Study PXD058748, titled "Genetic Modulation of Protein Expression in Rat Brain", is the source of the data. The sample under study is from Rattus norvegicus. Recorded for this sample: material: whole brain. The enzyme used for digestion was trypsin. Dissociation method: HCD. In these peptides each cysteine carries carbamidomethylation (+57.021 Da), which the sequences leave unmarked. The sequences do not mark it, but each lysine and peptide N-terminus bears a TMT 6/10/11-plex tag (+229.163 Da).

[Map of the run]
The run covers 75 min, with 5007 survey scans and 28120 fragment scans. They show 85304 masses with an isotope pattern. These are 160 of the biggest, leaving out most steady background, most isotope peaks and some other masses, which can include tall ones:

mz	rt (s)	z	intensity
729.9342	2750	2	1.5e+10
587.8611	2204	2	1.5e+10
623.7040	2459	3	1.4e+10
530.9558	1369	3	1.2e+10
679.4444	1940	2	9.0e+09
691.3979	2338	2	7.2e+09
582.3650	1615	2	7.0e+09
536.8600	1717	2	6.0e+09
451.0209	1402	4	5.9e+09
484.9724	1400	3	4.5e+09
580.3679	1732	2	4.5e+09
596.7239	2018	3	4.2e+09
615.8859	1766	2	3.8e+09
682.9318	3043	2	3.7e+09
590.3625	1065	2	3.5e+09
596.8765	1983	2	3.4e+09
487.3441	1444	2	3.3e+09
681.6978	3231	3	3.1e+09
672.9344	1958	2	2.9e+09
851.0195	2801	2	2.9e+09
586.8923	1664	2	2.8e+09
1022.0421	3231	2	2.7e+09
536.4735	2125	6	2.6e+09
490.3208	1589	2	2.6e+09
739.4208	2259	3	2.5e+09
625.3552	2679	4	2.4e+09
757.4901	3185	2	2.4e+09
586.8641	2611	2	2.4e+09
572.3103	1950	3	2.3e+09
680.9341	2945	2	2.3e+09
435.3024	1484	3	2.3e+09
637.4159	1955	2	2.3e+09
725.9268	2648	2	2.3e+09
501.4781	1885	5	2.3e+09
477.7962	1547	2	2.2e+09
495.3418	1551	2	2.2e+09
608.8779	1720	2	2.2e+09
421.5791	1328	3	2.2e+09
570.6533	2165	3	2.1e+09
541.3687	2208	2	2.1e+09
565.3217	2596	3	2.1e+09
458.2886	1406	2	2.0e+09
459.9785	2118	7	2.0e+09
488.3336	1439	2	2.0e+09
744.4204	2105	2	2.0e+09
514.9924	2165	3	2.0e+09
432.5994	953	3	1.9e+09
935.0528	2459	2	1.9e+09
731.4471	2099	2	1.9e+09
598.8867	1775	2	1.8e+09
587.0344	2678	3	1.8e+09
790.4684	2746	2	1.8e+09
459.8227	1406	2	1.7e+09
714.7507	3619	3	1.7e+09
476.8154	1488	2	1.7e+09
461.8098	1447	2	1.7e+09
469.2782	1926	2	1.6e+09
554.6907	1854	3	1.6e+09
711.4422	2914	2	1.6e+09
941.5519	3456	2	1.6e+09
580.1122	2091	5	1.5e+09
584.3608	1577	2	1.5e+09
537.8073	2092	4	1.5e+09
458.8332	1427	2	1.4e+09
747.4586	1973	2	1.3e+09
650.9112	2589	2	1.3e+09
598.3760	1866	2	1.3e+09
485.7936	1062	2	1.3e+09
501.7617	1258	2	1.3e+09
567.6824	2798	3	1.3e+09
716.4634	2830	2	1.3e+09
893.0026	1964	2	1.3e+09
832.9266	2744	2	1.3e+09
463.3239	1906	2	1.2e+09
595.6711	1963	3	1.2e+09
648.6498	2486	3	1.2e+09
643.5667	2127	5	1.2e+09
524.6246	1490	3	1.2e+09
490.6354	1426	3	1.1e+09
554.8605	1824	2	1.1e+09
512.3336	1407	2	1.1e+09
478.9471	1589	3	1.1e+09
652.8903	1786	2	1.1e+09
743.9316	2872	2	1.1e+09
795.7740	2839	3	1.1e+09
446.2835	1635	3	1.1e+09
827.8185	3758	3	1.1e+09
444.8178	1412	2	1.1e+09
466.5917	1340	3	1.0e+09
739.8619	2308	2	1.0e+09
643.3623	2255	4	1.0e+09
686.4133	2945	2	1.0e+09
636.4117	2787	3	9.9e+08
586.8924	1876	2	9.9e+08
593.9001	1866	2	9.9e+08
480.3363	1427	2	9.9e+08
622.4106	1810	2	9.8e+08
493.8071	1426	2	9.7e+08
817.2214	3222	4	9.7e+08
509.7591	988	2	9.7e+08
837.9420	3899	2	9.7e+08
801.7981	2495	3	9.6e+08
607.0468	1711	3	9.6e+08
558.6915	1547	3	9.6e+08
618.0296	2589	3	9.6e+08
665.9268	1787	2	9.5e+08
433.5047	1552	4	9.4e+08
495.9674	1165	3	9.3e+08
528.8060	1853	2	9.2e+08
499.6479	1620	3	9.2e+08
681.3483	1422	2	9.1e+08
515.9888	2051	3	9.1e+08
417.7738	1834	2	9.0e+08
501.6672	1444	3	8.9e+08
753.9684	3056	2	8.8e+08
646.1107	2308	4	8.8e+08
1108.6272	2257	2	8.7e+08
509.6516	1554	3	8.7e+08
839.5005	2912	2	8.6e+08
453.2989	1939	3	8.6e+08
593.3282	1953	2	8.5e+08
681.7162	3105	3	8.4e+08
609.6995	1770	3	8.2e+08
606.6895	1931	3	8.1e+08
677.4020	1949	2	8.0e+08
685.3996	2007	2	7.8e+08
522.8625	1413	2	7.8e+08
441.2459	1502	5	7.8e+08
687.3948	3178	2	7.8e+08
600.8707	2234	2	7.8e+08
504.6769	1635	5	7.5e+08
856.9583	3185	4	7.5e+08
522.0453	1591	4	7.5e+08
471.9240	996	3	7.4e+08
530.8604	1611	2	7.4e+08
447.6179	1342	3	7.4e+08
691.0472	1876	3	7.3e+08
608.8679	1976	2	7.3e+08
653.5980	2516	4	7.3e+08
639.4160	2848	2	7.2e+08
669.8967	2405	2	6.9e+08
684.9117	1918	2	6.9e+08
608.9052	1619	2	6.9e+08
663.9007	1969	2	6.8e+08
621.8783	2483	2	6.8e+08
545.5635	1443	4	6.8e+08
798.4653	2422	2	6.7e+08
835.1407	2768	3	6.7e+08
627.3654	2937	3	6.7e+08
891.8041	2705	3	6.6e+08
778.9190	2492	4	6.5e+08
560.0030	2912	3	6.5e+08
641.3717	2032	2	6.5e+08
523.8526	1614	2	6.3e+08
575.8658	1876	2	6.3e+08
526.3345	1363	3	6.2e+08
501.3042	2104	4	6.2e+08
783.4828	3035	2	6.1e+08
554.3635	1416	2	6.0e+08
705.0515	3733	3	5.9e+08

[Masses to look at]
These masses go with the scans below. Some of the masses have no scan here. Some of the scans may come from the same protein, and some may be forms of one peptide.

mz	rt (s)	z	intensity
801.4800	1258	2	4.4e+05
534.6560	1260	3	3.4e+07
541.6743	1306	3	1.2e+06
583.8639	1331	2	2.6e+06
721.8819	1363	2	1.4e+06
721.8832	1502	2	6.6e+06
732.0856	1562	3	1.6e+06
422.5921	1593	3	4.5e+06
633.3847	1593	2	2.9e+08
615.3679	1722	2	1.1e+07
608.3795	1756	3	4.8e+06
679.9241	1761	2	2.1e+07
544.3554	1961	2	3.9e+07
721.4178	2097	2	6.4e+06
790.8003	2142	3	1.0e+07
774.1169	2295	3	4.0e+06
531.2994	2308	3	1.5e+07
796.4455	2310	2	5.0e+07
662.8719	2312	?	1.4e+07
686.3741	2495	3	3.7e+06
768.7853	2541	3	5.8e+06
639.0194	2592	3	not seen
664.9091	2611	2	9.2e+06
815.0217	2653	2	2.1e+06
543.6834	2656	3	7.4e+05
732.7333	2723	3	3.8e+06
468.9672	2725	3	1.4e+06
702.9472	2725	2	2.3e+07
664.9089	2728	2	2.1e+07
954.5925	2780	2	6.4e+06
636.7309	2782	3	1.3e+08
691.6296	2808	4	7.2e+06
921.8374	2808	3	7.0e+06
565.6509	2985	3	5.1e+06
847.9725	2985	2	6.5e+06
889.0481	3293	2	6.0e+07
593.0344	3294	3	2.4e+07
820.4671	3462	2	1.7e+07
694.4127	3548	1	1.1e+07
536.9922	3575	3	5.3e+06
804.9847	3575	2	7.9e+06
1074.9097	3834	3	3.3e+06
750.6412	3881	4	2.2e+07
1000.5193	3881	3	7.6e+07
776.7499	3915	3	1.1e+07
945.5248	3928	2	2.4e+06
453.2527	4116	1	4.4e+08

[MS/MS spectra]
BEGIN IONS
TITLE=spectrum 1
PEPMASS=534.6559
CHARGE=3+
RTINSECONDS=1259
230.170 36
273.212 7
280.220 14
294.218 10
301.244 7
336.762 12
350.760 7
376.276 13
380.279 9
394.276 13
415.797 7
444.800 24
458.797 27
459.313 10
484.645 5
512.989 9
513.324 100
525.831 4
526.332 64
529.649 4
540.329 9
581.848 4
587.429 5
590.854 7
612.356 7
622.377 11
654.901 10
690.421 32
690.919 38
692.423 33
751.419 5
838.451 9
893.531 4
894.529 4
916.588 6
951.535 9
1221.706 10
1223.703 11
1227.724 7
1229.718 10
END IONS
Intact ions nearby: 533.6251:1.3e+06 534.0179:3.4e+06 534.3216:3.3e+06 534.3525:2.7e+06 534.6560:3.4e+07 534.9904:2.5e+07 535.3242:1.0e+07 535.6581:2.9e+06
Rank 1: KLSEYM[Oxidation]K, 90%
Protein: Protein RUFY3 (Rufy3, Q5FVJ0)
Peaks accounted for: tag ion (230.170) | b1++ (294.218) | b2++ (350.760) | y1 (376.276) | b3++ (394.276) | b4++ (458.797) | y2-CH4SO (459.313) | parent-CH4SO+++ (513.324) | b5++ (540.329) | b1 (587.429) | y3-CH4SO (622.377) | y4-CH4SO (751.419) | y5-CH4SO (838.451) | b4 (916.588) | y6-CH4SO (951.535)

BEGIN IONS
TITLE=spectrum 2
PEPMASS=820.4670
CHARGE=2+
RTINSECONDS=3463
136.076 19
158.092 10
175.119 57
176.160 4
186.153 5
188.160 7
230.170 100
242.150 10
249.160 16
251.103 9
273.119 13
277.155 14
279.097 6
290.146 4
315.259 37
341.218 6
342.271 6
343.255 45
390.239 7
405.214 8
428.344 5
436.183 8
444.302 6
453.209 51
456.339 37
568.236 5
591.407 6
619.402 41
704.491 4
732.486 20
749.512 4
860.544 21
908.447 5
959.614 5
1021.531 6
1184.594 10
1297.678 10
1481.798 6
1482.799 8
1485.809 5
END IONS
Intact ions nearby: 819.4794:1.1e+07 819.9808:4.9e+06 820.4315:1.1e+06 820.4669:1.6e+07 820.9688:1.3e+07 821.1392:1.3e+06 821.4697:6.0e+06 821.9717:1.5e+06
Rank 1: ILYLQVLDYDR, 99%
Protein: Synaptotagmin-7 (Syt7, Q62747)
Peaks accounted for: Y immonium (136.076) | y1-NH3 (158.092) | y1 (175.119) | tag ion (230.170) | internal-LQ (242.150) | internal-LY-CO (249.160) | internal-DY-CO (251.103) | y2-NH3 (273.119) | internal-LY (277.155) | internal-DY (279.097) | y2 (290.146) | a1 (315.259) | internal-LQV (341.218) | b1 (343.255) | internal-LYL (390.239) | internal-YLQ (405.214) | a2 (428.344) | y3-NH3 (436.183) | y3 (453.209) | b2 (456.339) | y4 (568.236) | a3 (591.407) | b3 (619.402) | a4 (704.491) | b4 (732.486) | b5 (860.544) | y7 (908.447) | b6 (959.614) | y8 (1021.531) | y9 (1184.594) | y10 (1297.678)

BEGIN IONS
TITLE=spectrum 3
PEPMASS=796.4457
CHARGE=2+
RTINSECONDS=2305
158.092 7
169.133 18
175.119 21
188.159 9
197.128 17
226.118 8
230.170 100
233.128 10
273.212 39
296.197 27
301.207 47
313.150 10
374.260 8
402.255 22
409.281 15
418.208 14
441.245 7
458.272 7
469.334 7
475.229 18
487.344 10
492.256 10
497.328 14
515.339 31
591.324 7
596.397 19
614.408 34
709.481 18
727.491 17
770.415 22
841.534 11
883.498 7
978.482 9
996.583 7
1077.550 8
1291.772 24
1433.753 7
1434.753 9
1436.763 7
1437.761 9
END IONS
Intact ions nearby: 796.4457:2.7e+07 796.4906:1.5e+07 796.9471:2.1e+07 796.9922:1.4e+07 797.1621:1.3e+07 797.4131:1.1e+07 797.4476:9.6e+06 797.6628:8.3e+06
Rank 1: ATLVLNCVGPYR, 99%
Protein: Saccharopine dehydrogenase-like oxidoreductase (Sccpdh, Q6AY30)
Peaks accounted for: y1-NH3 (158.092) | y1 (175.119) | tag ion (230.170) | a1 (273.212) | b1 (301.207) | a2 (374.260) | b2 (402.255) | y3-NH3 (418.208) | y4-NH3 (475.229) | a3 (487.344) | y4 (492.256) | b3-H2O (497.328) | b3 (515.339) | y5 (591.324) | b4-H2O (596.397) | b4 (614.408) | b5-H2O (709.481) | b5 (727.491) | b6 (841.534) | y8 (978.482) | y9 (1077.550)

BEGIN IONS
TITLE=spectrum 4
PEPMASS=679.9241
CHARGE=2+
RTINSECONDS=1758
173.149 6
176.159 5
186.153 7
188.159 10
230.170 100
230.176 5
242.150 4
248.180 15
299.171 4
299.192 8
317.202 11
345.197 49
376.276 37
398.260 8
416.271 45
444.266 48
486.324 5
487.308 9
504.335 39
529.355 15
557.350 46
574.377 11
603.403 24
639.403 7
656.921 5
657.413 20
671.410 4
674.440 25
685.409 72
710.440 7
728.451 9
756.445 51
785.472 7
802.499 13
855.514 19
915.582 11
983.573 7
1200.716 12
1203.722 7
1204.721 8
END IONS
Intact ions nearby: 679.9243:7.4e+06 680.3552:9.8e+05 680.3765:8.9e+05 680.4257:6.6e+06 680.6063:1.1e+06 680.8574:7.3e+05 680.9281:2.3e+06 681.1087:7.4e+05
Rank 1: DVIINAQK, 75%
Peaks accounted for: tag ion (230.170) | internal-INA (299.171) | a1 (317.202) | b1 (345.197) | y1 (376.276) | a2 (416.271) | b2 (444.266) | y2-H2O (486.324) | y2-NH3 (487.308) | y2 (504.335) | a3 (529.355) | b3 (557.350) | parent-NH3++ (671.410) | y5-NH3 (785.472) | y5 (802.499) | b6 (855.514) | y6 (915.582) | b7 (983.573)

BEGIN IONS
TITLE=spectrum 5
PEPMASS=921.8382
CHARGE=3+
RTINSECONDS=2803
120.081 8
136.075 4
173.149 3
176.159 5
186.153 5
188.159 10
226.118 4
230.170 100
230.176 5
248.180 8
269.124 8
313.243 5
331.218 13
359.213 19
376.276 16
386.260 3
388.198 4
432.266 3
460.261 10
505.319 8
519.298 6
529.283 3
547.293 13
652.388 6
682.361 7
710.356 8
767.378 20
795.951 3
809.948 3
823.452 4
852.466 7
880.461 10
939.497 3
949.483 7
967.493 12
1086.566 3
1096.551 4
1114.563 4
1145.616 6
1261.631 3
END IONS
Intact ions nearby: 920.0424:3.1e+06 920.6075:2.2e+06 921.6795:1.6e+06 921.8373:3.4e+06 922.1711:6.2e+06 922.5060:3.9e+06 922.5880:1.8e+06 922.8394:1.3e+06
Rank 1: ETSYGLSFFKPQPGNFEK, 99%
Protein: Sorting and assembly machinery component 50 homolog (Samm50, Q6AXV4)
Peaks accounted for: F immonium (120.081) | Y immonium (136.075) | internal-PQ (226.118) | tag ion (230.170) | internal-PGN (269.124) | a1 (331.218) | b1 (359.213) | y1 (376.276) | a2 (432.266) | b2 (460.261) | y2 (505.319) | a3 (519.298) | b3-H2O (529.283) | b3 (547.293) | y3 (652.388) | a4 (682.361) | b4 (710.356) | b5 (767.378) | b10++ (809.948) | y5 (823.452) | a6 (852.466) | b6 (880.461) | a7 (939.497) | b7-H2O (949.483) | b7 (967.493) | a8 (1086.566) | b8-H2O (1096.551) | b8 (1114.563) | y8 (1145.616) | b9 (1261.631)

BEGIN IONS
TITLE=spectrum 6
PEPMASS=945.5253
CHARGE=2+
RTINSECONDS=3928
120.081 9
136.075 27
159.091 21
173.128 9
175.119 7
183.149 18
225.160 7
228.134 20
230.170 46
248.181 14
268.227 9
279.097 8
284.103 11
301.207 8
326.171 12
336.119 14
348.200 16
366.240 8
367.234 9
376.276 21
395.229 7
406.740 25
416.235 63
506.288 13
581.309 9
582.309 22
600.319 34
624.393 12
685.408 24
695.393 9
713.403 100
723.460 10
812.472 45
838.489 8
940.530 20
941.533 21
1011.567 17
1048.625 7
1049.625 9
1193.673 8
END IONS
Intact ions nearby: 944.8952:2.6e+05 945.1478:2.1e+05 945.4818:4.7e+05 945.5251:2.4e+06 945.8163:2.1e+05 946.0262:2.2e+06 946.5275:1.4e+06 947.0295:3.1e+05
Rank 1: ADPSIVQALSLYDGLV, 90%
Protein: Neuronal calcium sensor 1 (Ncs1, P62168)
Peaks accounted for: Y immonium (136.075) | internal-VQ (228.134) | tag ion (230.170) | internal-YD (279.097) | b1 (301.207) | internal-YDG (336.119) | b2 (416.235) | b4-H2O (582.309) | b4 (600.319) | a5 (685.408) | b5-H2O (695.393) | b5 (713.403) | b6 (812.472) | b7 (940.530) | b7 M+1 (941.533) | b8 (1011.567) | b10-H2O (1193.673)

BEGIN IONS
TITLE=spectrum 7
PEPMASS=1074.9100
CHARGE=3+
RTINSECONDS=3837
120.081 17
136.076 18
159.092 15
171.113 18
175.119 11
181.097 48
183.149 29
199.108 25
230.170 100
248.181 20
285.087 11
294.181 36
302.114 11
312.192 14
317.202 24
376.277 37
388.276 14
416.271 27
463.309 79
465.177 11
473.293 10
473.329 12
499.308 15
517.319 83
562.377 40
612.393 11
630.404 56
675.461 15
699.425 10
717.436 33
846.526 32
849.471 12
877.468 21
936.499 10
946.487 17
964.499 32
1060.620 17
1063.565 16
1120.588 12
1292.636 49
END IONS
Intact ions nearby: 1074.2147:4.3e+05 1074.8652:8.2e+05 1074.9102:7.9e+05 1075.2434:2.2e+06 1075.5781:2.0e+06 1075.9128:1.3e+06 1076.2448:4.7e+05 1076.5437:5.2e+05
Rank 1: SVTISCSVGGDPLPTLYWDVGNLVSK, 99%
Protein: BDNF/NT-3 growth factors receptor (Ntrk2, Q63604)
Peaks accounted for: Y immonium (136.076) | W immonium (159.092) | internal-PT-CO (171.113) | internal-PT-H2O (181.097) | internal-PT (199.108) | tag ion (230.170) | internal-LPT-H2O (294.181) | internal-WD (302.114) | internal-LPT (312.192) | b1 (317.202) | y1 (376.277) | a2 (388.276) | b2 (416.271) | y2 (463.309) | internal-YWD (465.177) | b3-H2O (499.308) | b3 (517.319) | y3 (562.377) | b4-H2O (612.393) | b4 (630.404) | y4 (675.461) | b5-H2O (699.425) | b5 (717.436) | y6 (846.526) | a6 (849.471) | b6 (877.468) | a7 (936.499) | b7-H2O (946.487) | b7 (964.499) | y8 (1060.620) | b8 (1063.565) | b9 (1120.588) | b11 (1292.636)

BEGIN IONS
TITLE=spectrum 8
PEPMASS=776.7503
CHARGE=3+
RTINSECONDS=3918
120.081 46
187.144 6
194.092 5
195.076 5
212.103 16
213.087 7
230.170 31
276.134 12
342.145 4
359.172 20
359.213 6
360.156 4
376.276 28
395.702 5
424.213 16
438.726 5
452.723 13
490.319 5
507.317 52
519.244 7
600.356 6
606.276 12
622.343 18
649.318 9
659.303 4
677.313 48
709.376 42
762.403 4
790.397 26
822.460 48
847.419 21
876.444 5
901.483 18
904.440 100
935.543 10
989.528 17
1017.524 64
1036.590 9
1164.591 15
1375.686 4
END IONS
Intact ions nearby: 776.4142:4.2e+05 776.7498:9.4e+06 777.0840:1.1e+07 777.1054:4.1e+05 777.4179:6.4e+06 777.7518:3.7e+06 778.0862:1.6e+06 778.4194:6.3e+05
Rank 1: ECSALGGLFQTIISDMK, 99%
Protein: MTSS I-BAR domain containing 1 (Mtss1, A0ABK0LKU5)
Peaks accounted for: F immonium (120.081) | tag ion (230.170) | internal-FQ (276.134) | b1 (359.213) | y1 (376.276) | y2 (507.317) | b2 (519.244) | b3 (606.276) | y3 (622.343) | a4 (649.318) | b4-H2O (659.303) | b4 (677.313) | y4 (709.376) | a5 (762.403) | b5 (790.397) | y5 (822.460) | b6 (847.419) | a7 (876.444) | b7 (904.440) | y6 (935.543) | a8 (989.528) | b8 (1017.524) | y7 (1036.590) | b9 (1164.591) | b11-H2O (1375.686)

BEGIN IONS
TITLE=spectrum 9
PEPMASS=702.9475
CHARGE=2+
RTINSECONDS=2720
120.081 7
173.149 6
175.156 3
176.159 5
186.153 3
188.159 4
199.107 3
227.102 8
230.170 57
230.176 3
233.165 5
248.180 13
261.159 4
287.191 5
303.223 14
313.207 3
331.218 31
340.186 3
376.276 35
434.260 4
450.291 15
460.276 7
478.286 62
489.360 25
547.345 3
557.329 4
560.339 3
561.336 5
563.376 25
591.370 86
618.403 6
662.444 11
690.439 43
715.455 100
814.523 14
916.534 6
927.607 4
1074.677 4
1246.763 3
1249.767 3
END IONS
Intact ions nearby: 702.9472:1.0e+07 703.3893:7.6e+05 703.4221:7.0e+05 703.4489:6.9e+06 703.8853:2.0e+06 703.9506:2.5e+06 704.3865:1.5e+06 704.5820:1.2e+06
Rank 1: TFLVPEIK, 99%
Protein: Calmodulin regulated spectrin-associated protein family, member 3 (Camsap3, A0A8I6AHT4)
Peaks accounted for: F immonium (120.081) | internal-PE-CO (199.107) | internal-PE (227.102) | tag ion (230.170) | internal-FL-CO (233.165) | internal-FL (261.159) | a1 (303.223) | b1 (331.218) | internal-PEI (340.186) | y1 (376.276) | a2 (450.291) | b2-H2O (460.276) | b2 (478.286) | y2 (489.360) | a3 (563.376) | b3 (591.370) | y3 (618.403) | a4 (662.444) | b4 (690.439) | y4 (715.455) | y5 (814.523) | b6 (916.534) | y6 (927.607) | y7 (1074.677)

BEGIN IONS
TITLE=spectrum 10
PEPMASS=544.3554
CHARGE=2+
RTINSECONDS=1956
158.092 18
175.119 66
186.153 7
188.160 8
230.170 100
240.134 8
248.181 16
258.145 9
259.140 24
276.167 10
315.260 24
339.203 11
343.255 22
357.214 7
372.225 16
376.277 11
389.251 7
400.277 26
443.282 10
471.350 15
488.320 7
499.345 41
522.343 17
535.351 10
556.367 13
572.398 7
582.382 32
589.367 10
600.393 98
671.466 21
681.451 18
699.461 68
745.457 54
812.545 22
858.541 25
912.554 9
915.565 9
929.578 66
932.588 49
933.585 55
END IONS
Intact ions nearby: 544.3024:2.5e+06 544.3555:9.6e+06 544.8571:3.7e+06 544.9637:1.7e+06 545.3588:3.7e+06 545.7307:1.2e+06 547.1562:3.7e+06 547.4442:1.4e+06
Rank 1: LGVTVLTR, 99%
Protein: Carbonyl reductase [NADPH] 3 (Cbr3, B2GV72)
Peaks accounted for: y1-NH3 (158.092) | y1 (175.119) | tag ion (230.170) | internal-GVT-H2O (240.134) | internal-GVT (258.145) | y2-NH3 (259.140) | y2 (276.167) | a1 (315.260) | b1 (343.255) | internal-GVTV (357.214) | y3-NH3 (372.225) | y3 (389.251) | b2 (400.277) | a3 (471.350) | y4 (488.320) | b3 (499.345) | parent-H2O++ (535.351) | a4 (572.398) | b4-H2O (582.382) | y5 (589.367) | b4 (600.393) | a5 (671.466) | b5-H2O (681.451) | b5 (699.461) | y7 (745.457) | b6 (812.545)

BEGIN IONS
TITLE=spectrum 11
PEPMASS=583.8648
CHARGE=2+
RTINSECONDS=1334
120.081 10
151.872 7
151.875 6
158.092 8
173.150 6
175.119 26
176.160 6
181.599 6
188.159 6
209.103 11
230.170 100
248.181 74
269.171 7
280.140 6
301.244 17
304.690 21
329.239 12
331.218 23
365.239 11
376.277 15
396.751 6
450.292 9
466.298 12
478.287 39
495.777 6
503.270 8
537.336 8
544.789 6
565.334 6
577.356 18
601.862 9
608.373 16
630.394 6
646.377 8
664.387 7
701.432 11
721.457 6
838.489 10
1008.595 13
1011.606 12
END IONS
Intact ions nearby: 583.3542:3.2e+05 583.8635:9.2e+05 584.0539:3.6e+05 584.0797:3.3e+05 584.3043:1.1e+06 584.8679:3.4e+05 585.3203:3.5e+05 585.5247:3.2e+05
Rank 1: VHAALASLR, 99%
Protein: Tetratricopeptide repeat protein 39C (Ttc39c, Q0VGK2)
Peaks accounted for: y1-NH3 (158.092) | y1 (175.119) | tag ion (230.170) | internal-HAA (280.140) | a1 (301.244) | b4++ (304.690) | b1 (329.239) | b6++ (396.751) | b2 (466.298) | b3 (537.336) | b4 (608.373) | y6 (630.394) | y7 (701.432) | b5 (721.457) | y8 (838.489)

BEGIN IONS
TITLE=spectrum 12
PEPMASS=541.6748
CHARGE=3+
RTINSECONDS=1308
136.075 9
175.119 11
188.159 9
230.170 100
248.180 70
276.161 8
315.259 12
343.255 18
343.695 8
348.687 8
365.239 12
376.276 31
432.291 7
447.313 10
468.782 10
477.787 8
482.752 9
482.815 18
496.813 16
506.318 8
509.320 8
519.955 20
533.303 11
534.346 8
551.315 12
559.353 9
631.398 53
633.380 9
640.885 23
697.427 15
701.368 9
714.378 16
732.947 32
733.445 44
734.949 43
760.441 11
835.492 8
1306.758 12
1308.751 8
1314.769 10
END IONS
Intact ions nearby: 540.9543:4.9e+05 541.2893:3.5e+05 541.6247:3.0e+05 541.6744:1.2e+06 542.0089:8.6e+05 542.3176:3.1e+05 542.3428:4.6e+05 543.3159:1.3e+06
Rank 1: LYKEPSAK, 99%
Protein: Calmodulin regulated spectrin-associated protein family, member 3 (Camsap3, A0A8I6AHT4)
Peaks accounted for: Y immonium (136.075) | tag ion (230.170) | a1 (315.259) | b1 (343.255) | y1 (376.276) | b3++ (432.291) | y2 (447.313) | b4++ (496.813) | b2 (506.318) | y3 (534.346) | y6++ (559.353) | y4 (631.398) | y7++ (640.885) | y5 (760.441)

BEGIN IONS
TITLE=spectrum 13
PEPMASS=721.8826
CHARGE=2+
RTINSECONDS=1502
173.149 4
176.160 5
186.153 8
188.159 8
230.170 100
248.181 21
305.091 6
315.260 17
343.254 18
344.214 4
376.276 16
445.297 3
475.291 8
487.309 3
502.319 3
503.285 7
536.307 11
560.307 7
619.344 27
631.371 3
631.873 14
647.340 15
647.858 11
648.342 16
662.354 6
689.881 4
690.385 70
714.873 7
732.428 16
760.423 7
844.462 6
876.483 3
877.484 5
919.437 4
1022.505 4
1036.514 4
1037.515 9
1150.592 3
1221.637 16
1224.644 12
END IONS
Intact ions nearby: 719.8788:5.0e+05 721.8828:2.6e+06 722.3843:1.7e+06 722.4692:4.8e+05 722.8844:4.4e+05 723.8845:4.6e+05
Rank 1: LCGSIM[Oxidation]CK, 99%
Protein: Rabenosyn, RAB effector (Rbsn, D3ZL11)
Peaks accounted for: tag ion (230.170) | internal-CGS (305.091) | a1 (315.260) | b1 (343.254) | y1 (376.276) | a2 (475.291) | b2 (503.285) | y2 (536.307) | b3 (560.307) | a4 (619.344) | b4 (647.340) | parent-CH4SO++ (689.881) | a5 (732.428) | b5 (760.423) | y6-CH4SO (876.483) | y7-CH4SO (1036.514)

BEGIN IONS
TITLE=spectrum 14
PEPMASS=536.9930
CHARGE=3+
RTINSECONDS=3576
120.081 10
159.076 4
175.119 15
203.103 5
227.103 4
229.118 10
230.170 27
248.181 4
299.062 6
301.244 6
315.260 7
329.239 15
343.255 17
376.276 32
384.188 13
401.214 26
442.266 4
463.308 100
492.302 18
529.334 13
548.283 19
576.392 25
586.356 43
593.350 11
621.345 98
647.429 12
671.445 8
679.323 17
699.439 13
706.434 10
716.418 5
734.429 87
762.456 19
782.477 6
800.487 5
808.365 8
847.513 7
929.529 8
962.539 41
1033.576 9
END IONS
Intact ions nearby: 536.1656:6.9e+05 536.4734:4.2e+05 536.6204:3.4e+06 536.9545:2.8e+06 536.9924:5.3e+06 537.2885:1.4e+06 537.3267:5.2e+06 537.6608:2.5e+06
Rank 1: VYELIDALSK, 99%
Protein: Rabenosyn, RAB effector (Rbsn, D3ZL11)
Peaks accounted for: internal-ID (229.118) | tag ion (230.170) | a1 (301.244) | b1 (329.239) | y1 (376.276) | y2 (463.308) | b2 (492.302) | y3 (576.392) | a3 (593.350) | b3 (621.345) | y4 (647.429) | a4 (706.434) | b4-H2O (716.418) | b4 (734.429) | y5 (762.456) | b5 (847.513) | b6 (962.539) | b7 (1033.576)

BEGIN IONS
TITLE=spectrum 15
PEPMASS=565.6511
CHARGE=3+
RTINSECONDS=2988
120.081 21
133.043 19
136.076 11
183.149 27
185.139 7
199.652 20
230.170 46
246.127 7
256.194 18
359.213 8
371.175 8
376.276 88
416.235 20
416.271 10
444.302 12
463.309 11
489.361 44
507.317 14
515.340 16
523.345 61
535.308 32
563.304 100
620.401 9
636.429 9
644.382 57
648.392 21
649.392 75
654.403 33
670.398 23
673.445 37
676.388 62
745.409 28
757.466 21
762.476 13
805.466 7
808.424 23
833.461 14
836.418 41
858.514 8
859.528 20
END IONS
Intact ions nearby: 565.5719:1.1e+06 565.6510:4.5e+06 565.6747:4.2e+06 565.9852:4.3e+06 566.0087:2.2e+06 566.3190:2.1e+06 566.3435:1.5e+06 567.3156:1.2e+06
Rank 1: EGFLCPLCLK, 99%
Protein: Rabenosyn, RAB effector (Rbsn, D3ZL11)
Peaks accounted for: F immonium (120.081) | C(cam) immonium (133.043) | tag ion (230.170) | b1 (359.213) | internal-LCP (371.175) | y1 (376.276) | b2 (416.235) | y2 (489.361) | a3 (535.308) | b3 (563.304) | a4 (648.392) | y3 (649.392) | b4 (676.388) | y4 (762.476) | a5 (808.424) | b5 (836.418) | y5 (859.528)
Another precursor seems to contribute: VSVELTNSLFK, charge 3, m/z 565.67; its peaks: b2 (416.271) | b3 (515.340) | y2 (523.345) | y3 (636.429) | b4 (644.382) | b5 (757.466) | b6 (858.514)

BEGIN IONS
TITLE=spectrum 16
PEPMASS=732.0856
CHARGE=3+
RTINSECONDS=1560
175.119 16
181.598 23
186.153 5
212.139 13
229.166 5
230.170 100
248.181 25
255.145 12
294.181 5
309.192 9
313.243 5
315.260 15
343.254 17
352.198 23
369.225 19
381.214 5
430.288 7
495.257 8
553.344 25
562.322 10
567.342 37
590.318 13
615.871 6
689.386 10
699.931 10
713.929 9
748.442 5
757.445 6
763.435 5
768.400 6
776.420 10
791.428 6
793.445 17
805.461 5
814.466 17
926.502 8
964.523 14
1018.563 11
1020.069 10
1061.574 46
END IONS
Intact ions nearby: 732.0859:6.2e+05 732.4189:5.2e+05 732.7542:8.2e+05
Rank 1: ISCVSKPPVSNPTPPR, 99%
Protein: mitogen-activated protein kinase kinase (Map2k3, F7EXM7)
Peaks accounted for: y1 (175.119) | tag ion (230.170) | y2-NH3 (255.145) | internal-PPV (294.181) | a1 (315.260) | b1 (343.254) | y3-NH3 (352.198) | y3 (369.225) | internal-PPVS (381.214) | b2 (430.288) | internal-PPVSN (495.257) | a3 (562.322) | b6++ (567.342) | b3 (590.318) | b7++ (615.871) | b4 (689.386) | b9++ (713.929) | b10-H2O++ (748.442) | b10++ (757.445) | y7 (768.400) | b5 (776.420) | b11-H2O++ (805.461) | b11++ (814.466) | y15++ (926.502) | y9 (964.523) | y10 (1061.574)

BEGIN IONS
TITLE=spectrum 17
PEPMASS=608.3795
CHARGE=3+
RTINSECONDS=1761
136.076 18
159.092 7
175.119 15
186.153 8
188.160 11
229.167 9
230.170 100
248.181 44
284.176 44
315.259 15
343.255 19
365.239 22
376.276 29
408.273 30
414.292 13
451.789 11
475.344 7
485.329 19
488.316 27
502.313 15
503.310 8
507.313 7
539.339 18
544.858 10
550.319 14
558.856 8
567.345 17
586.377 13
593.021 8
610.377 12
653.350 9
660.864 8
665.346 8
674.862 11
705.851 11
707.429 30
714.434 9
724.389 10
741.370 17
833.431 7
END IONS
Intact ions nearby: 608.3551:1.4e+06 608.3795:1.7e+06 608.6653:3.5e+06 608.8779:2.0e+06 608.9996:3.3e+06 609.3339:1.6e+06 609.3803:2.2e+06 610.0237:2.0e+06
Rank 1: IKDSTLPAYK, 99%
Protein: Large ribosomal subunit protein uL3m (Mrpl3, P18665)
Peaks accounted for: Y immonium (136.076) | tag ion (230.170) | a1 (315.259) | b1 (343.255) | y1 (376.276) | b3++ (408.273) | b4++ (451.789) | b5++ (502.313) | y2 (539.339) | b6++ (558.856) | y3 (610.377) | y4 (707.429)

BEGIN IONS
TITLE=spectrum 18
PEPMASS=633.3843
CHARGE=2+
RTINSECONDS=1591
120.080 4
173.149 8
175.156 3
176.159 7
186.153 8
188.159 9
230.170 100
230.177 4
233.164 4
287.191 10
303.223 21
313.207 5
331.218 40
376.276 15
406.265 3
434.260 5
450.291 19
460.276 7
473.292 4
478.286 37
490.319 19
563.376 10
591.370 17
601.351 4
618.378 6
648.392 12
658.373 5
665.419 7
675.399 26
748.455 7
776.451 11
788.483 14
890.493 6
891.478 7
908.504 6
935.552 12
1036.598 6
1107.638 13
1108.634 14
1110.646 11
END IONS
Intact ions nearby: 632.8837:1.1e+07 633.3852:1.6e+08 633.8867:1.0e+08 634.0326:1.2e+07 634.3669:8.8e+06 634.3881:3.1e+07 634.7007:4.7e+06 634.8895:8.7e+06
Rank 1: TFLGQNK, 99%
Protein: Protein RUFY3 (Rufy3, Q5FVJ0)
Peaks accounted for: F immonium (120.080) | tag ion (230.170) | a1 (303.223) | b1 (331.218) | y1 (376.276) | a2 (450.291) | b2-H2O (460.276) | y2-NH3 (473.292) | b2 (478.286) | y2 (490.319) | a3 (563.376) | b3 (591.370) | y3-NH3 (601.351) | y3 (618.378) | b4 (648.392) | y4-NH3 (658.373) | y4 (675.399) | a5 (748.455) | b5 (776.451) | y5 (788.483) | b6 (890.493) | y6 (935.552)

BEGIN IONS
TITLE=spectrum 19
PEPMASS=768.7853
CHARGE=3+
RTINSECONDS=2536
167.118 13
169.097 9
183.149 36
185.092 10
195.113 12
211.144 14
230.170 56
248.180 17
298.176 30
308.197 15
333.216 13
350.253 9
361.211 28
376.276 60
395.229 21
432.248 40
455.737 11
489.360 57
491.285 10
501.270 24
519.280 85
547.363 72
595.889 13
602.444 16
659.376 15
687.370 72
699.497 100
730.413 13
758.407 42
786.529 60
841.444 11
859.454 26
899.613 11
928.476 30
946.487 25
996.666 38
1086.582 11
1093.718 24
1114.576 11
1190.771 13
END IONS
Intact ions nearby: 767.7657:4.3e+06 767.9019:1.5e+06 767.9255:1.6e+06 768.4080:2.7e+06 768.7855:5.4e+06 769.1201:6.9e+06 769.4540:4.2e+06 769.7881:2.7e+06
Rank 1: MASPAATSPAPPPISPIIK, 99%
Protein: Cdc42 effector protein 1 (Cdc42ep1, A1A5P0)
Peaks accounted for: internal-PP-CO (167.118) | internal-PA (169.097) | internal-PI-CO (183.149) | internal-SP (185.092) | internal-PP (195.113) | internal-PI (211.144) | tag ion (230.170) | internal-PIS (298.176) | internal-PPI (308.197) | a1 (333.216) | y4++ (350.253) | b1 (361.211) | y1 (376.276) | internal-PPIS (395.229) | b2 (432.248) | y2 (489.360) | a3 (491.285) | b3-H2O (501.270) | b3 (519.280) | y8++ (547.363) | y9++ (595.889) | y3 (602.444) | a5 (659.376) | b5 (687.370) | y4 (699.497) | a6 (730.413) | b6 (758.407) | y5 (786.529) | b7-H2O (841.444) | b7 (859.454) | y6 (899.613) | b8-H2O (928.476) | b8 (946.487) | y7 (996.666) | a10 (1086.582) | y8 (1093.718) | b10 (1114.576) | y9 (1190.771)

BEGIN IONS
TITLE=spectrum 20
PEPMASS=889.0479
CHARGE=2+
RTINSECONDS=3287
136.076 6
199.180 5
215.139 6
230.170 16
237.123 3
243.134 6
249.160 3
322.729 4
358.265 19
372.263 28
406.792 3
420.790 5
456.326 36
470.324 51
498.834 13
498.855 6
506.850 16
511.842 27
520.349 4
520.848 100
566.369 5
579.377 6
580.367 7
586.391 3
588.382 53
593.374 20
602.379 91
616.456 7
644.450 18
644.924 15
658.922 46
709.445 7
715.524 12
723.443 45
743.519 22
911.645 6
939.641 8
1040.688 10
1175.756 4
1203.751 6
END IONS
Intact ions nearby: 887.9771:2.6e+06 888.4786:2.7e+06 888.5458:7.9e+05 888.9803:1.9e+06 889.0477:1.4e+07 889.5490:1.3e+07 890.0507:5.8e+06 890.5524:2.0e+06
Rank 1: GKVPVTYLELLS, 99%
Protein: Endophilin-B2 (Sh3glb2, A0A8I6GHN4)
Peaks accounted for: Y immonium (136.076) | internal-LE-CO (215.139) | tag ion (230.170) | internal-LE (243.134) | b6-H2O++ (511.842) | b6++ (520.848) | b7-H2O++ (593.374) | b7++ (602.379) | a2 (616.456) | b2 (644.450) | b8++ (658.922) | a3 (715.524) | b9++ (723.443) | b3 (743.519) | a5 (911.645) | b5 (939.641) | b6 (1040.688) | a7 (1175.756) | b7 (1203.751)

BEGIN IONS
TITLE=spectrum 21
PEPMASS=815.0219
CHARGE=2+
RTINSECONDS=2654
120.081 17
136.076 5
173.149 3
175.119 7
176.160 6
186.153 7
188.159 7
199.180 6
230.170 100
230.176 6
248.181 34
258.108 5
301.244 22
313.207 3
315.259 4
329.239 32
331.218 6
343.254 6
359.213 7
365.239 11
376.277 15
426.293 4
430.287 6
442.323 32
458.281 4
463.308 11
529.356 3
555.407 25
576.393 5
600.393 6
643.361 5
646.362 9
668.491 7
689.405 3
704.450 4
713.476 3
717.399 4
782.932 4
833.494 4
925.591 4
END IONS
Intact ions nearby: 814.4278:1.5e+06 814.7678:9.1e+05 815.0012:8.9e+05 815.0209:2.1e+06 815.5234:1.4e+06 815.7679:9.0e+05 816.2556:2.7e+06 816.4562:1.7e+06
Rank 1: VILIQEQLSK, 99%
Protein: DNA-directed RNA polymerase subunit beta (Polr3b, A0ABK0L8N3)
Peaks accounted for: tag ion (230.170) | a1 (301.244) | b1 (329.239) | y1 (376.277) | b2 (442.323) | y2 (463.308) | b3 (555.407) | y3 (576.393) | b4 (668.491) | y4 (704.450) | y5 (833.494) | b6 (925.591)

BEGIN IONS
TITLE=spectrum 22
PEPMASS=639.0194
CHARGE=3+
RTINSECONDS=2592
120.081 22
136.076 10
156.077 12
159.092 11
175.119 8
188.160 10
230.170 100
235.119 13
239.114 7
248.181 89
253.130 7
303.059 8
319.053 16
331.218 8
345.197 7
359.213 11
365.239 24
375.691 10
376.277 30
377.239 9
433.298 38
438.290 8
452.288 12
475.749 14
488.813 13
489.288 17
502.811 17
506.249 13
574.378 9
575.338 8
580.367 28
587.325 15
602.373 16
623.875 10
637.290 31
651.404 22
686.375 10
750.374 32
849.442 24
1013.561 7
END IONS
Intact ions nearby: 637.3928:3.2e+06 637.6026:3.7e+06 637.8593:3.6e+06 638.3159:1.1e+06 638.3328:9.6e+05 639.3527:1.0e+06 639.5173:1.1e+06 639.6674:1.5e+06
Rank 1: EM[Oxidation]MLVTSGAVAFGK, 95%
Protein: Delta-1-pyrroline-5-carboxylate synthase (Aldh18a1, A0A8I6AAN3)
Peaks accounted for: F immonium (120.081) | tag ion (230.170) | a1 (331.218) | b1 (359.213) | y1 (376.277) | y2 (433.298) | b2 (506.249) | y3 (580.367) | b3 (637.290) | y4 (651.404) | b4-CH4SO (686.375) | b4 (750.374) | b5 (849.442)

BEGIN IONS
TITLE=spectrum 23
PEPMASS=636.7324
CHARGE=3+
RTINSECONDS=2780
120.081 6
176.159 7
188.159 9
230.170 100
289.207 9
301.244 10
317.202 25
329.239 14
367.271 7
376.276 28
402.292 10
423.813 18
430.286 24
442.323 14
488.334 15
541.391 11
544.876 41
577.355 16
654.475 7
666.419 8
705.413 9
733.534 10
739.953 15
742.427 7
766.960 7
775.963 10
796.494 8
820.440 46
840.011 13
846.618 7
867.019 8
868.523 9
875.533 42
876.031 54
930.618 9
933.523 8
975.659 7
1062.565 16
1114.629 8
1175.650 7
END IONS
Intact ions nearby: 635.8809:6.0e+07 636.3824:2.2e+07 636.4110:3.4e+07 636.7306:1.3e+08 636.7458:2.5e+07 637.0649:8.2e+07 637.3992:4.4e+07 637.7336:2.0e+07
Rank 1: SLFQDLELKK, 99%
Protein: Glutamate receptor 2 (Gria2, P19491)
Peaks accounted for: F immonium (120.081) | tag ion (230.170) | a1 (289.207) | b1 (317.202) | y2++ (367.271) | y1 (376.276) | a2 (402.292) | y3++ (423.813) | b2 (430.286) | y4++ (488.334) | y5++ (544.876) | b3 (577.355) | y7++ (666.419) | b4 (705.413) | y2 (733.534) | y8++ (739.953) | b9++ (766.960) | y9++ (796.494) | b5 (820.440) | y3 (846.618) | b6 (933.523) | y4 (975.659) | b7 (1062.565) | b8 (1175.650)

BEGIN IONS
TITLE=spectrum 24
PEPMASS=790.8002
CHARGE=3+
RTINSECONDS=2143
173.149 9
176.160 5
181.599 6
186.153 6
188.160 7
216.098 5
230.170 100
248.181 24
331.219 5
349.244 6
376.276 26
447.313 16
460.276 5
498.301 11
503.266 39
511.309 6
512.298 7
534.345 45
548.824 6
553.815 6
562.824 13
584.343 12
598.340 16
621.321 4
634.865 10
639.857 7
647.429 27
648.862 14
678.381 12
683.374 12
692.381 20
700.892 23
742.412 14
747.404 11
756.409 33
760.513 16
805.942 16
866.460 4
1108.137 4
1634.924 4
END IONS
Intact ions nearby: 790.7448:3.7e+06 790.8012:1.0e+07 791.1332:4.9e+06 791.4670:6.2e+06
Rank 1: TGDKYTATSQVLLSAK, 99%
Protein: Immunoglobulin heavy constant epsilon (Ighm, A0A8I6APC0)
Peaks accounted for: internal-SQ (216.098) | tag ion (230.170) | b1 (331.219) | y1 (376.276) | y2 (447.313) | b3 (503.266) | b5++ (512.298) | y3 (534.345) | b6-H2O++ (553.815) | b6++ (562.824) | b7++ (598.340) | b8-H2O++ (639.857) | y4 (647.429) | b8++ (648.862) | b9-H2O++ (683.374) | b9++ (692.381) | b10-H2O++ (747.404) | b10++ (756.409) | y5 (760.513) | b11++ (805.942)

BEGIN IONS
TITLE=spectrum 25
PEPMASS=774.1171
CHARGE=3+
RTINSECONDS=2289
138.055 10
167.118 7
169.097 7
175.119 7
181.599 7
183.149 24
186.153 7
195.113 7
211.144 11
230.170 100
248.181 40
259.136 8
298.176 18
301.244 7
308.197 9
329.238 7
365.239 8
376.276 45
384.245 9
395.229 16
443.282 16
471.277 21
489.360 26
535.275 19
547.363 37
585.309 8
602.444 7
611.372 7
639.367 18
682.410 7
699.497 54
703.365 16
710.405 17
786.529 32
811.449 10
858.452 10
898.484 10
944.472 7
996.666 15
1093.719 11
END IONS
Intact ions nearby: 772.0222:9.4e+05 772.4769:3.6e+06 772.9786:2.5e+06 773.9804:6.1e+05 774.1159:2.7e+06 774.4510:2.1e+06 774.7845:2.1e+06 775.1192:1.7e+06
Against scan 19, this peptide measures about 16.00 Da heavier. Shared peaks include scan 19's y1, y2, y3, y4, y5, y7, y8 and y8++. Moved by the same mass: that scan's b3 to 535.275, b5 to 703.365.
Rank 1: M[Oxidation]ASPAATSPAPPPISPIIK, 99%
Protein: Cdc42 effector protein 1 (Cdc42ep1, A1A5P0)
Peaks accounted for: tag ion (230.170) | internal-PIS (298.176) | internal-PPI (308.197) | y1 (376.276) | b2-CH4SO (384.245) | internal-PPIS (395.229) | b3-CH4SO (471.277) | y2 (489.360) | b3 (535.275) | y8++ (547.363) | y3 (602.444) | b5-CH4SO (639.367) | y4 (699.497) | b5 (703.365) | b6-CH4SO (710.405) | y5 (786.529) | b7-CH4SO (811.449) | b8-CH4SO (898.484) | b8-H2O (944.472) | y7 (996.666) | y8 (1093.719)

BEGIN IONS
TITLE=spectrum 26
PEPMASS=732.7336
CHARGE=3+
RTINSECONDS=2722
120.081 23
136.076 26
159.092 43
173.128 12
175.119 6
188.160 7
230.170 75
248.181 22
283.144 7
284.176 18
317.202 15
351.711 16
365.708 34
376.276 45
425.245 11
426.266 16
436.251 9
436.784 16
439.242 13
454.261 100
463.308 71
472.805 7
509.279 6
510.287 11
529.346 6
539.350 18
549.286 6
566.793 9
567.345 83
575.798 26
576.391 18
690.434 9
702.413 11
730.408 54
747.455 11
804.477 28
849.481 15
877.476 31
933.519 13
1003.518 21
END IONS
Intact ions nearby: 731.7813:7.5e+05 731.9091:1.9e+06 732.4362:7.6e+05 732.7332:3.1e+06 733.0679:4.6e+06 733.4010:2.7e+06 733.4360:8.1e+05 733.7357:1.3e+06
Rank 1: SHIYFWSLEGGNLSK, 99%
Protein: EMAP like 2 (Eml2, A0A8L2QPN8)
Peaks accounted for: F immonium (120.081) | Y immonium (136.076) | W immonium (159.092) | tag ion (230.170) | b3++ (284.176) | b1 (317.202) | b4++ (365.708) | y1 (376.276) | a2 (426.266) | b2-H2O (436.251) | b5++ (439.242) | b2 (454.261) | y2 (463.308) | a3 (539.350) | b7-H2O++ (566.793) | b3 (567.345) | b7++ (575.798) | y3 (576.391) | y4 (690.434) | a4 (702.413) | b4 (730.408) | y5 (747.455) | y6 (804.477) | a5 (849.481) | b5 (877.476) | y7 (933.519)

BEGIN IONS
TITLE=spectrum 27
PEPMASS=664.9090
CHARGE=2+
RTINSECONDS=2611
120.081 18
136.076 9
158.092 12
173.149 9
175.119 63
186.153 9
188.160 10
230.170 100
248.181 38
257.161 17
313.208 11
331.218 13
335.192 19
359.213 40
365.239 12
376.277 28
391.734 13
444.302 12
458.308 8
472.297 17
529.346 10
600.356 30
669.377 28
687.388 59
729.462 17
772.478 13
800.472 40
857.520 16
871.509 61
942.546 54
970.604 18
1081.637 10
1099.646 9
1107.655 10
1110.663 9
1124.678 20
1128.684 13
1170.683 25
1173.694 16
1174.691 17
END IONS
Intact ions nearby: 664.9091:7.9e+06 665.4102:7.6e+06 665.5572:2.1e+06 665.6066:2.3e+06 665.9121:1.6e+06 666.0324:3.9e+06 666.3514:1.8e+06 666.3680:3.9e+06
Rank 1: VTEQLAALVR, 90%; TVEQLAALVR, 10%
Protein: ubiquitinyl hydrolase 1 (Usp43, D3ZED6)
Peaks accounted for, taking the likeliest candidate: y1-NH3 (158.092) | y1 (175.119) | tag ion (230.170) | y2-NH3 (257.161) | y6-NH3++ (313.208) | y4 (458.308) | y5 (529.346) | b4-H2O (669.377) | b4 (687.388) | a5 (772.478) | b5 (800.472) | b6 (871.509) | b7 (942.546)

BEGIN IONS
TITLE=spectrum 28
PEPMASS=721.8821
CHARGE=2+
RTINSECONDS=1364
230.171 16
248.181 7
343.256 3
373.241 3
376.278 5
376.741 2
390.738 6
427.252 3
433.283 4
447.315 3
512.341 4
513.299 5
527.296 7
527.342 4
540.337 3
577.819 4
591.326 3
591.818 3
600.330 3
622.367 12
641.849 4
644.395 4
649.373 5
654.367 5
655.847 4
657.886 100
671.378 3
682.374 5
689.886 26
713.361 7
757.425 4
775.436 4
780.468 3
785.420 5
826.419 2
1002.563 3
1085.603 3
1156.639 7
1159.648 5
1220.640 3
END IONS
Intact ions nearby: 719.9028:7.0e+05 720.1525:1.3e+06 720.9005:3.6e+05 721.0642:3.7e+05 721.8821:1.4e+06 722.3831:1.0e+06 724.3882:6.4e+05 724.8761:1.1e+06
Rank 1: M[Oxidation]NLM[Oxidation]NMAK, 50%; M[Oxidation]NLMNM[Oxidation]AK, 25%; MNLM[Oxidation]NM[Oxidation]AK, 15%
Protein: Protein RUFY3 (Rufy3, Q5FVJ0)
Peaks accounted for, taking the likeliest candidate: tag ion (230.171) | y1 (376.278) | b2-CH4SO (427.252) | y2 (447.315) | b3-CH4SO (540.337) | parent-CH4SO++ (689.886) | parent-NH3++ (713.361) | y5-CH4SO (775.436) | y7-CH4SO (1002.563)

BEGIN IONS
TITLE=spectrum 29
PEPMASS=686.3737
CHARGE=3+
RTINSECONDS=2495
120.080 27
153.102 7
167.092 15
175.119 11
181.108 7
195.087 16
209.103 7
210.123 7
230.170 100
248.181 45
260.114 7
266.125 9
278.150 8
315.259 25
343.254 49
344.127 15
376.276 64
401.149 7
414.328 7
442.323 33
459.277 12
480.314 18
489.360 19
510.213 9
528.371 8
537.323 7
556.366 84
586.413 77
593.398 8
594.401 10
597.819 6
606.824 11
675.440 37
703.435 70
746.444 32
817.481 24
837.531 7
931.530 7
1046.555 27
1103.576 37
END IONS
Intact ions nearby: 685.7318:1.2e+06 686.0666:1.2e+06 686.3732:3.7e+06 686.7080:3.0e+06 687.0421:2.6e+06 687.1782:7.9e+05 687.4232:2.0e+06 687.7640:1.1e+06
Rank 1: LVNFPMDGHACPLK, 99%
Protein: Gamma-aminobutyric acid receptor subunit alpha-6 (Gabra6, P30191)
Peaks accounted for: F immonium (120.080) | internal-GH-CO (167.092) | internal-HA-CO (181.108) | internal-GH (195.087) | internal-HA (209.103) | tag ion (230.170) | internal-GHA (266.125) | a1 (315.259) | b1 (343.254) | internal-PMD (344.127) | y1 (376.276) | internal-PMDG (401.149) | a2 (414.328) | b2 (442.323) | y2 (489.360) | a3 (528.371) | b3 (556.366) | y3 (586.413) | a4 (675.440) | b4 (703.435) | y4 (746.444) | y5 (817.481) | b6 (931.530) | b7 (1046.555) | b8 (1103.576)

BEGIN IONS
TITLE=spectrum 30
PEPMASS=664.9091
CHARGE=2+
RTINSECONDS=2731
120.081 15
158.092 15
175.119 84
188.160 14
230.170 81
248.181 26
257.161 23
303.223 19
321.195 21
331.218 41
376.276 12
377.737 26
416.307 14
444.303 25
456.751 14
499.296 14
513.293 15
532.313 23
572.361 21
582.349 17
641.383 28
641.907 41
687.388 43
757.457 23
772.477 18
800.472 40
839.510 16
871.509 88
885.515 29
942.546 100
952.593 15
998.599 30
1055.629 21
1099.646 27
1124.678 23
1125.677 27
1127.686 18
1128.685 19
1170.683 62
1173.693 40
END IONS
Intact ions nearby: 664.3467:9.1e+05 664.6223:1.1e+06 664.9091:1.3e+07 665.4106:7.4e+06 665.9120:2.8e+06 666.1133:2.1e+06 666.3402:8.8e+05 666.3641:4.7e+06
The same precursor as scan 27, but 2 min later. Shared peaks include scan 27's b4, b5, b6, b7 and y1.
Rank 1: VTEQLAALVR, 65%; TVEQLAALVR, 35%
Protein: ubiquitinyl hydrolase 1 (Usp43, D3ZED6), if the peptide is right
Peaks accounted for, taking the likeliest candidate: y1-NH3 (158.092) | y1 (175.119) | tag ion (230.170) | y2-NH3 (257.161) | b4 (687.388) | a5 (772.477) | b5 (800.472) | b6 (871.509) | b7 (942.546) | b8 (1055.629)

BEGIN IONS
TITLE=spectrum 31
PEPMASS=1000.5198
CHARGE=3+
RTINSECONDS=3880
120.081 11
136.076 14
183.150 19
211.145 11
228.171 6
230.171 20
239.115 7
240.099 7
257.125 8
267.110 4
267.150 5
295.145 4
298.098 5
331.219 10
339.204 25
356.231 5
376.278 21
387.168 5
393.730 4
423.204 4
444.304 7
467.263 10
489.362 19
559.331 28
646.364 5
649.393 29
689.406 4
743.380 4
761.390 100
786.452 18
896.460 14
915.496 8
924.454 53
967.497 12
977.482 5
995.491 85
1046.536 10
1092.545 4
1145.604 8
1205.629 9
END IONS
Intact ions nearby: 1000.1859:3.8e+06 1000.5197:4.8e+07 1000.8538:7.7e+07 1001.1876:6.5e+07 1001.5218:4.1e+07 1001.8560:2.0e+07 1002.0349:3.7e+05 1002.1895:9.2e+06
Rank 1: TLDSDYAPLQQFFVVMEHCLK, 99%
Protein: Protein RUFY3 (Rufy3, Q5FVJ0)
Peaks accounted for: F immonium (120.081) | Y immonium (136.076) | internal-PL-CO (183.150) | internal-PL (211.145) | tag ion (230.171) | internal-EH-CO (239.115) | internal-QQ (257.125) | internal-EH (267.110) | internal-FF-CO (267.150) | internal-FF (295.145) | internal-HC (298.098) | b1 (331.219) | internal-PLQ (339.204) | y1 (376.278) | y4++ (393.730) | internal-QFF (423.204) | b2 (444.304) | internal-PLQQ (467.263) | y2 (489.362) | b3 (559.331) | b4 (646.364) | y3 (649.393) | b5-H2O (743.380) | b5 (761.390) | y4 (786.452) | a6 (896.460) | y5 (915.496) | b6 (924.454) | a7 (967.497) | b7-H2O (977.482) | b7 (995.491) | y6 (1046.536) | b8 (1092.545) | y7 (1145.604) | b9 (1205.629)

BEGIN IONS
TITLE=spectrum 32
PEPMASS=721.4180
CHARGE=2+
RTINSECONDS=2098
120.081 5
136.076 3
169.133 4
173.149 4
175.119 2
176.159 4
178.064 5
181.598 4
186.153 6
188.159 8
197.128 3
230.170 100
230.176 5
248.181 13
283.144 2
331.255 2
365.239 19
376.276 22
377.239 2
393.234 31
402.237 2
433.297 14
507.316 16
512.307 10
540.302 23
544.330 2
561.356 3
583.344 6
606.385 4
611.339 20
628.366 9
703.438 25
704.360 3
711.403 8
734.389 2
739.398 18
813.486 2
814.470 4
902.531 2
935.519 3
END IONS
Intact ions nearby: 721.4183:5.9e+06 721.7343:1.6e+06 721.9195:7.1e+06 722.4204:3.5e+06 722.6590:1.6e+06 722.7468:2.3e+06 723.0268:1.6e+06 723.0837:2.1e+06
Rank 1: YFAQPVMK, 99%
Protein: Regulatory associated protein of MTOR, complex 1 (Rptor, D3ZDU2)
Peaks accounted for: F immonium (120.081) | Y immonium (136.076) | internal-PV-CO (169.133) | internal-PV (197.128) | tag ion (230.170) | a1 (365.239) | y1 (376.276) | b1 (393.234) | y2 (507.316) | a2 (512.307) | b2 (540.302) | a3 (583.344) | y3 (606.385) | b3 (611.339) | y4 (703.438) | a4 (711.403) | b4 (739.398) | y5-NH3 (814.470) | y6 (902.531) | b6 (935.519)

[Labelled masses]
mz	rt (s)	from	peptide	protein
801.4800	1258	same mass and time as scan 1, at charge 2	KLSEYM[Oxidation]K	Rufy3
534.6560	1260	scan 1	KLSEYM[Oxidation]K	Rufy3
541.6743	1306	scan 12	LYKEPSAK	Camsap3
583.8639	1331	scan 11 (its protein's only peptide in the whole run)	VHAALASLR	Ttc39c (rests on one peptide)
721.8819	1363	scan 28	M[Oxidation]NLM[Oxidation]NMAK (site uncertain)	Rufy3
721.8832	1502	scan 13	LCGSIM[Oxidation]CK	Rbsn
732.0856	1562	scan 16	ISCVSKPPVSNPTPPR	Map2k3
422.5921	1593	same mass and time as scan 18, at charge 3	TFLGQNK	Rufy3
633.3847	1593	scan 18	TFLGQNK	Rufy3
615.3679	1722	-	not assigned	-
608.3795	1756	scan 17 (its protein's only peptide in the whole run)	IKDSTLPAYK	Mrpl3 (rests on one peptide)
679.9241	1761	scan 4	DVIINAQK (uncertain)	-
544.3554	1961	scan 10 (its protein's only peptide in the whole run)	LGVTVLTR	Cbr3 (rests on one peptide)
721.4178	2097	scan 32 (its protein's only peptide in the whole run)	YFAQPVMK	Rptor (rests on one peptide)
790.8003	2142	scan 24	TGDKYTATSQVLLSAK	Ighm
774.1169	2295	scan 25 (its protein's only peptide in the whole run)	M[Oxidation]ASPAATSPAPPPISPIIK	Cdc42ep1 (rests on one peptide)
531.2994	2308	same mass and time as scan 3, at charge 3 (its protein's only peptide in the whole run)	ATLVLNCVGPYR	Sccpdh (rests on one peptide)
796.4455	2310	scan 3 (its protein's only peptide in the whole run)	ATLVLNCVGPYR	Sccpdh (rests on one peptide)
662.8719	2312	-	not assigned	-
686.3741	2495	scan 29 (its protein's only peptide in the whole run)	LVNFPMDGHACPLK	Gabra6 (rests on one peptide)
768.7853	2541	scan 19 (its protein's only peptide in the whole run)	MASPAATSPAPPPISPIIK	Cdc42ep1 (rests on one peptide)
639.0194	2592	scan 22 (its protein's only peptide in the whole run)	EM[Oxidation]MLVTSGAVAFGK	Aldh18a1 (rests on one peptide)
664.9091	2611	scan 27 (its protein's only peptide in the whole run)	VTEQLAALVR	Usp43 (rests on one peptide)
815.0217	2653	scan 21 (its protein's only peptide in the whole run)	VILIQEQLSK	Polr3b (rests on one peptide)
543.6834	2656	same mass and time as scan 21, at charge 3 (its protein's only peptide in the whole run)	VILIQEQLSK	Polr3b (rests on one peptide)
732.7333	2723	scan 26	SHIYFWSLEGGNLSK	Eml2
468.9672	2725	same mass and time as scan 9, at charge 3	TFLVPEIK	Camsap3
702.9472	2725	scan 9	TFLVPEIK	Camsap3
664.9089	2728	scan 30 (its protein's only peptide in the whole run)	VTEQLAALVR (uncertain)	Usp43, if the peptide is right (rests on one peptide)
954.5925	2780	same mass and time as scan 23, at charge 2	SLFQDLELKK	Gria2
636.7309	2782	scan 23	SLFQDLELKK	Gria2
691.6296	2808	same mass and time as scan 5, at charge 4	ETSYGLSFFKPQPGNFEK	Samm50
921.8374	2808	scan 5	ETSYGLSFFKPQPGNFEK	Samm50
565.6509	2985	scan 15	EGFLCPLCLK	Rbsn
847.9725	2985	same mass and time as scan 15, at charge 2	EGFLCPLCLK	Rbsn
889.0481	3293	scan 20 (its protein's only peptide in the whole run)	GKVPVTYLELLS	Sh3glb2 (rests on one peptide)
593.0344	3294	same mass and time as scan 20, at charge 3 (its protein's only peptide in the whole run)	GKVPVTYLELLS	Sh3glb2 (rests on one peptide)
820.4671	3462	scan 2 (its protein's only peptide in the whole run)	ILYLQVLDYDR	Syt7 (rests on one peptide)
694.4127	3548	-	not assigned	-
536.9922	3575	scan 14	VYELIDALSK	Rbsn
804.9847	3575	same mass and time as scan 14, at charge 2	VYELIDALSK	Rbsn
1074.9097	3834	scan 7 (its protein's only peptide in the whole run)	SVTISCSVGGDPLPTLYWDVGNLVSK	Ntrk2 (rests on one peptide)
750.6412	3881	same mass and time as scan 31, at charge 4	TLDSDYAPLQQFFVVMEHCLK	Rufy3
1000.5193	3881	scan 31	TLDSDYAPLQQFFVVMEHCLK	Rufy3
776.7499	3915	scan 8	ECSALGGLFQTIISDMK	Mtss1
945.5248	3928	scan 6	ADPSIVQALSLYDGLV	Ncs1
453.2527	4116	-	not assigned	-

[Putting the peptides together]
- Scans 1, 18, 28 and 31: 4 peptides of Protein RUFY3 (Rufy3, Q5FVJ0). These scans cover residues 70-77, 93-113, 121-127 and 175-181 of its 469 residues.
- Scans 9 and 12: 2 peptides of Calmodulin regulated spectrin-associated protein family, member 3 (Camsap3, A0A8I6AHT4). These scans cover residues 15-22 and 1144-1151 of its 1281 residues.
- Scans 13, 14 and 15: 3 peptides of Rabenosyn, RAB effector (Rbsn, D3ZL11). These scans cover residues 12-21, 180-187 and 324-333 of its 783 residues.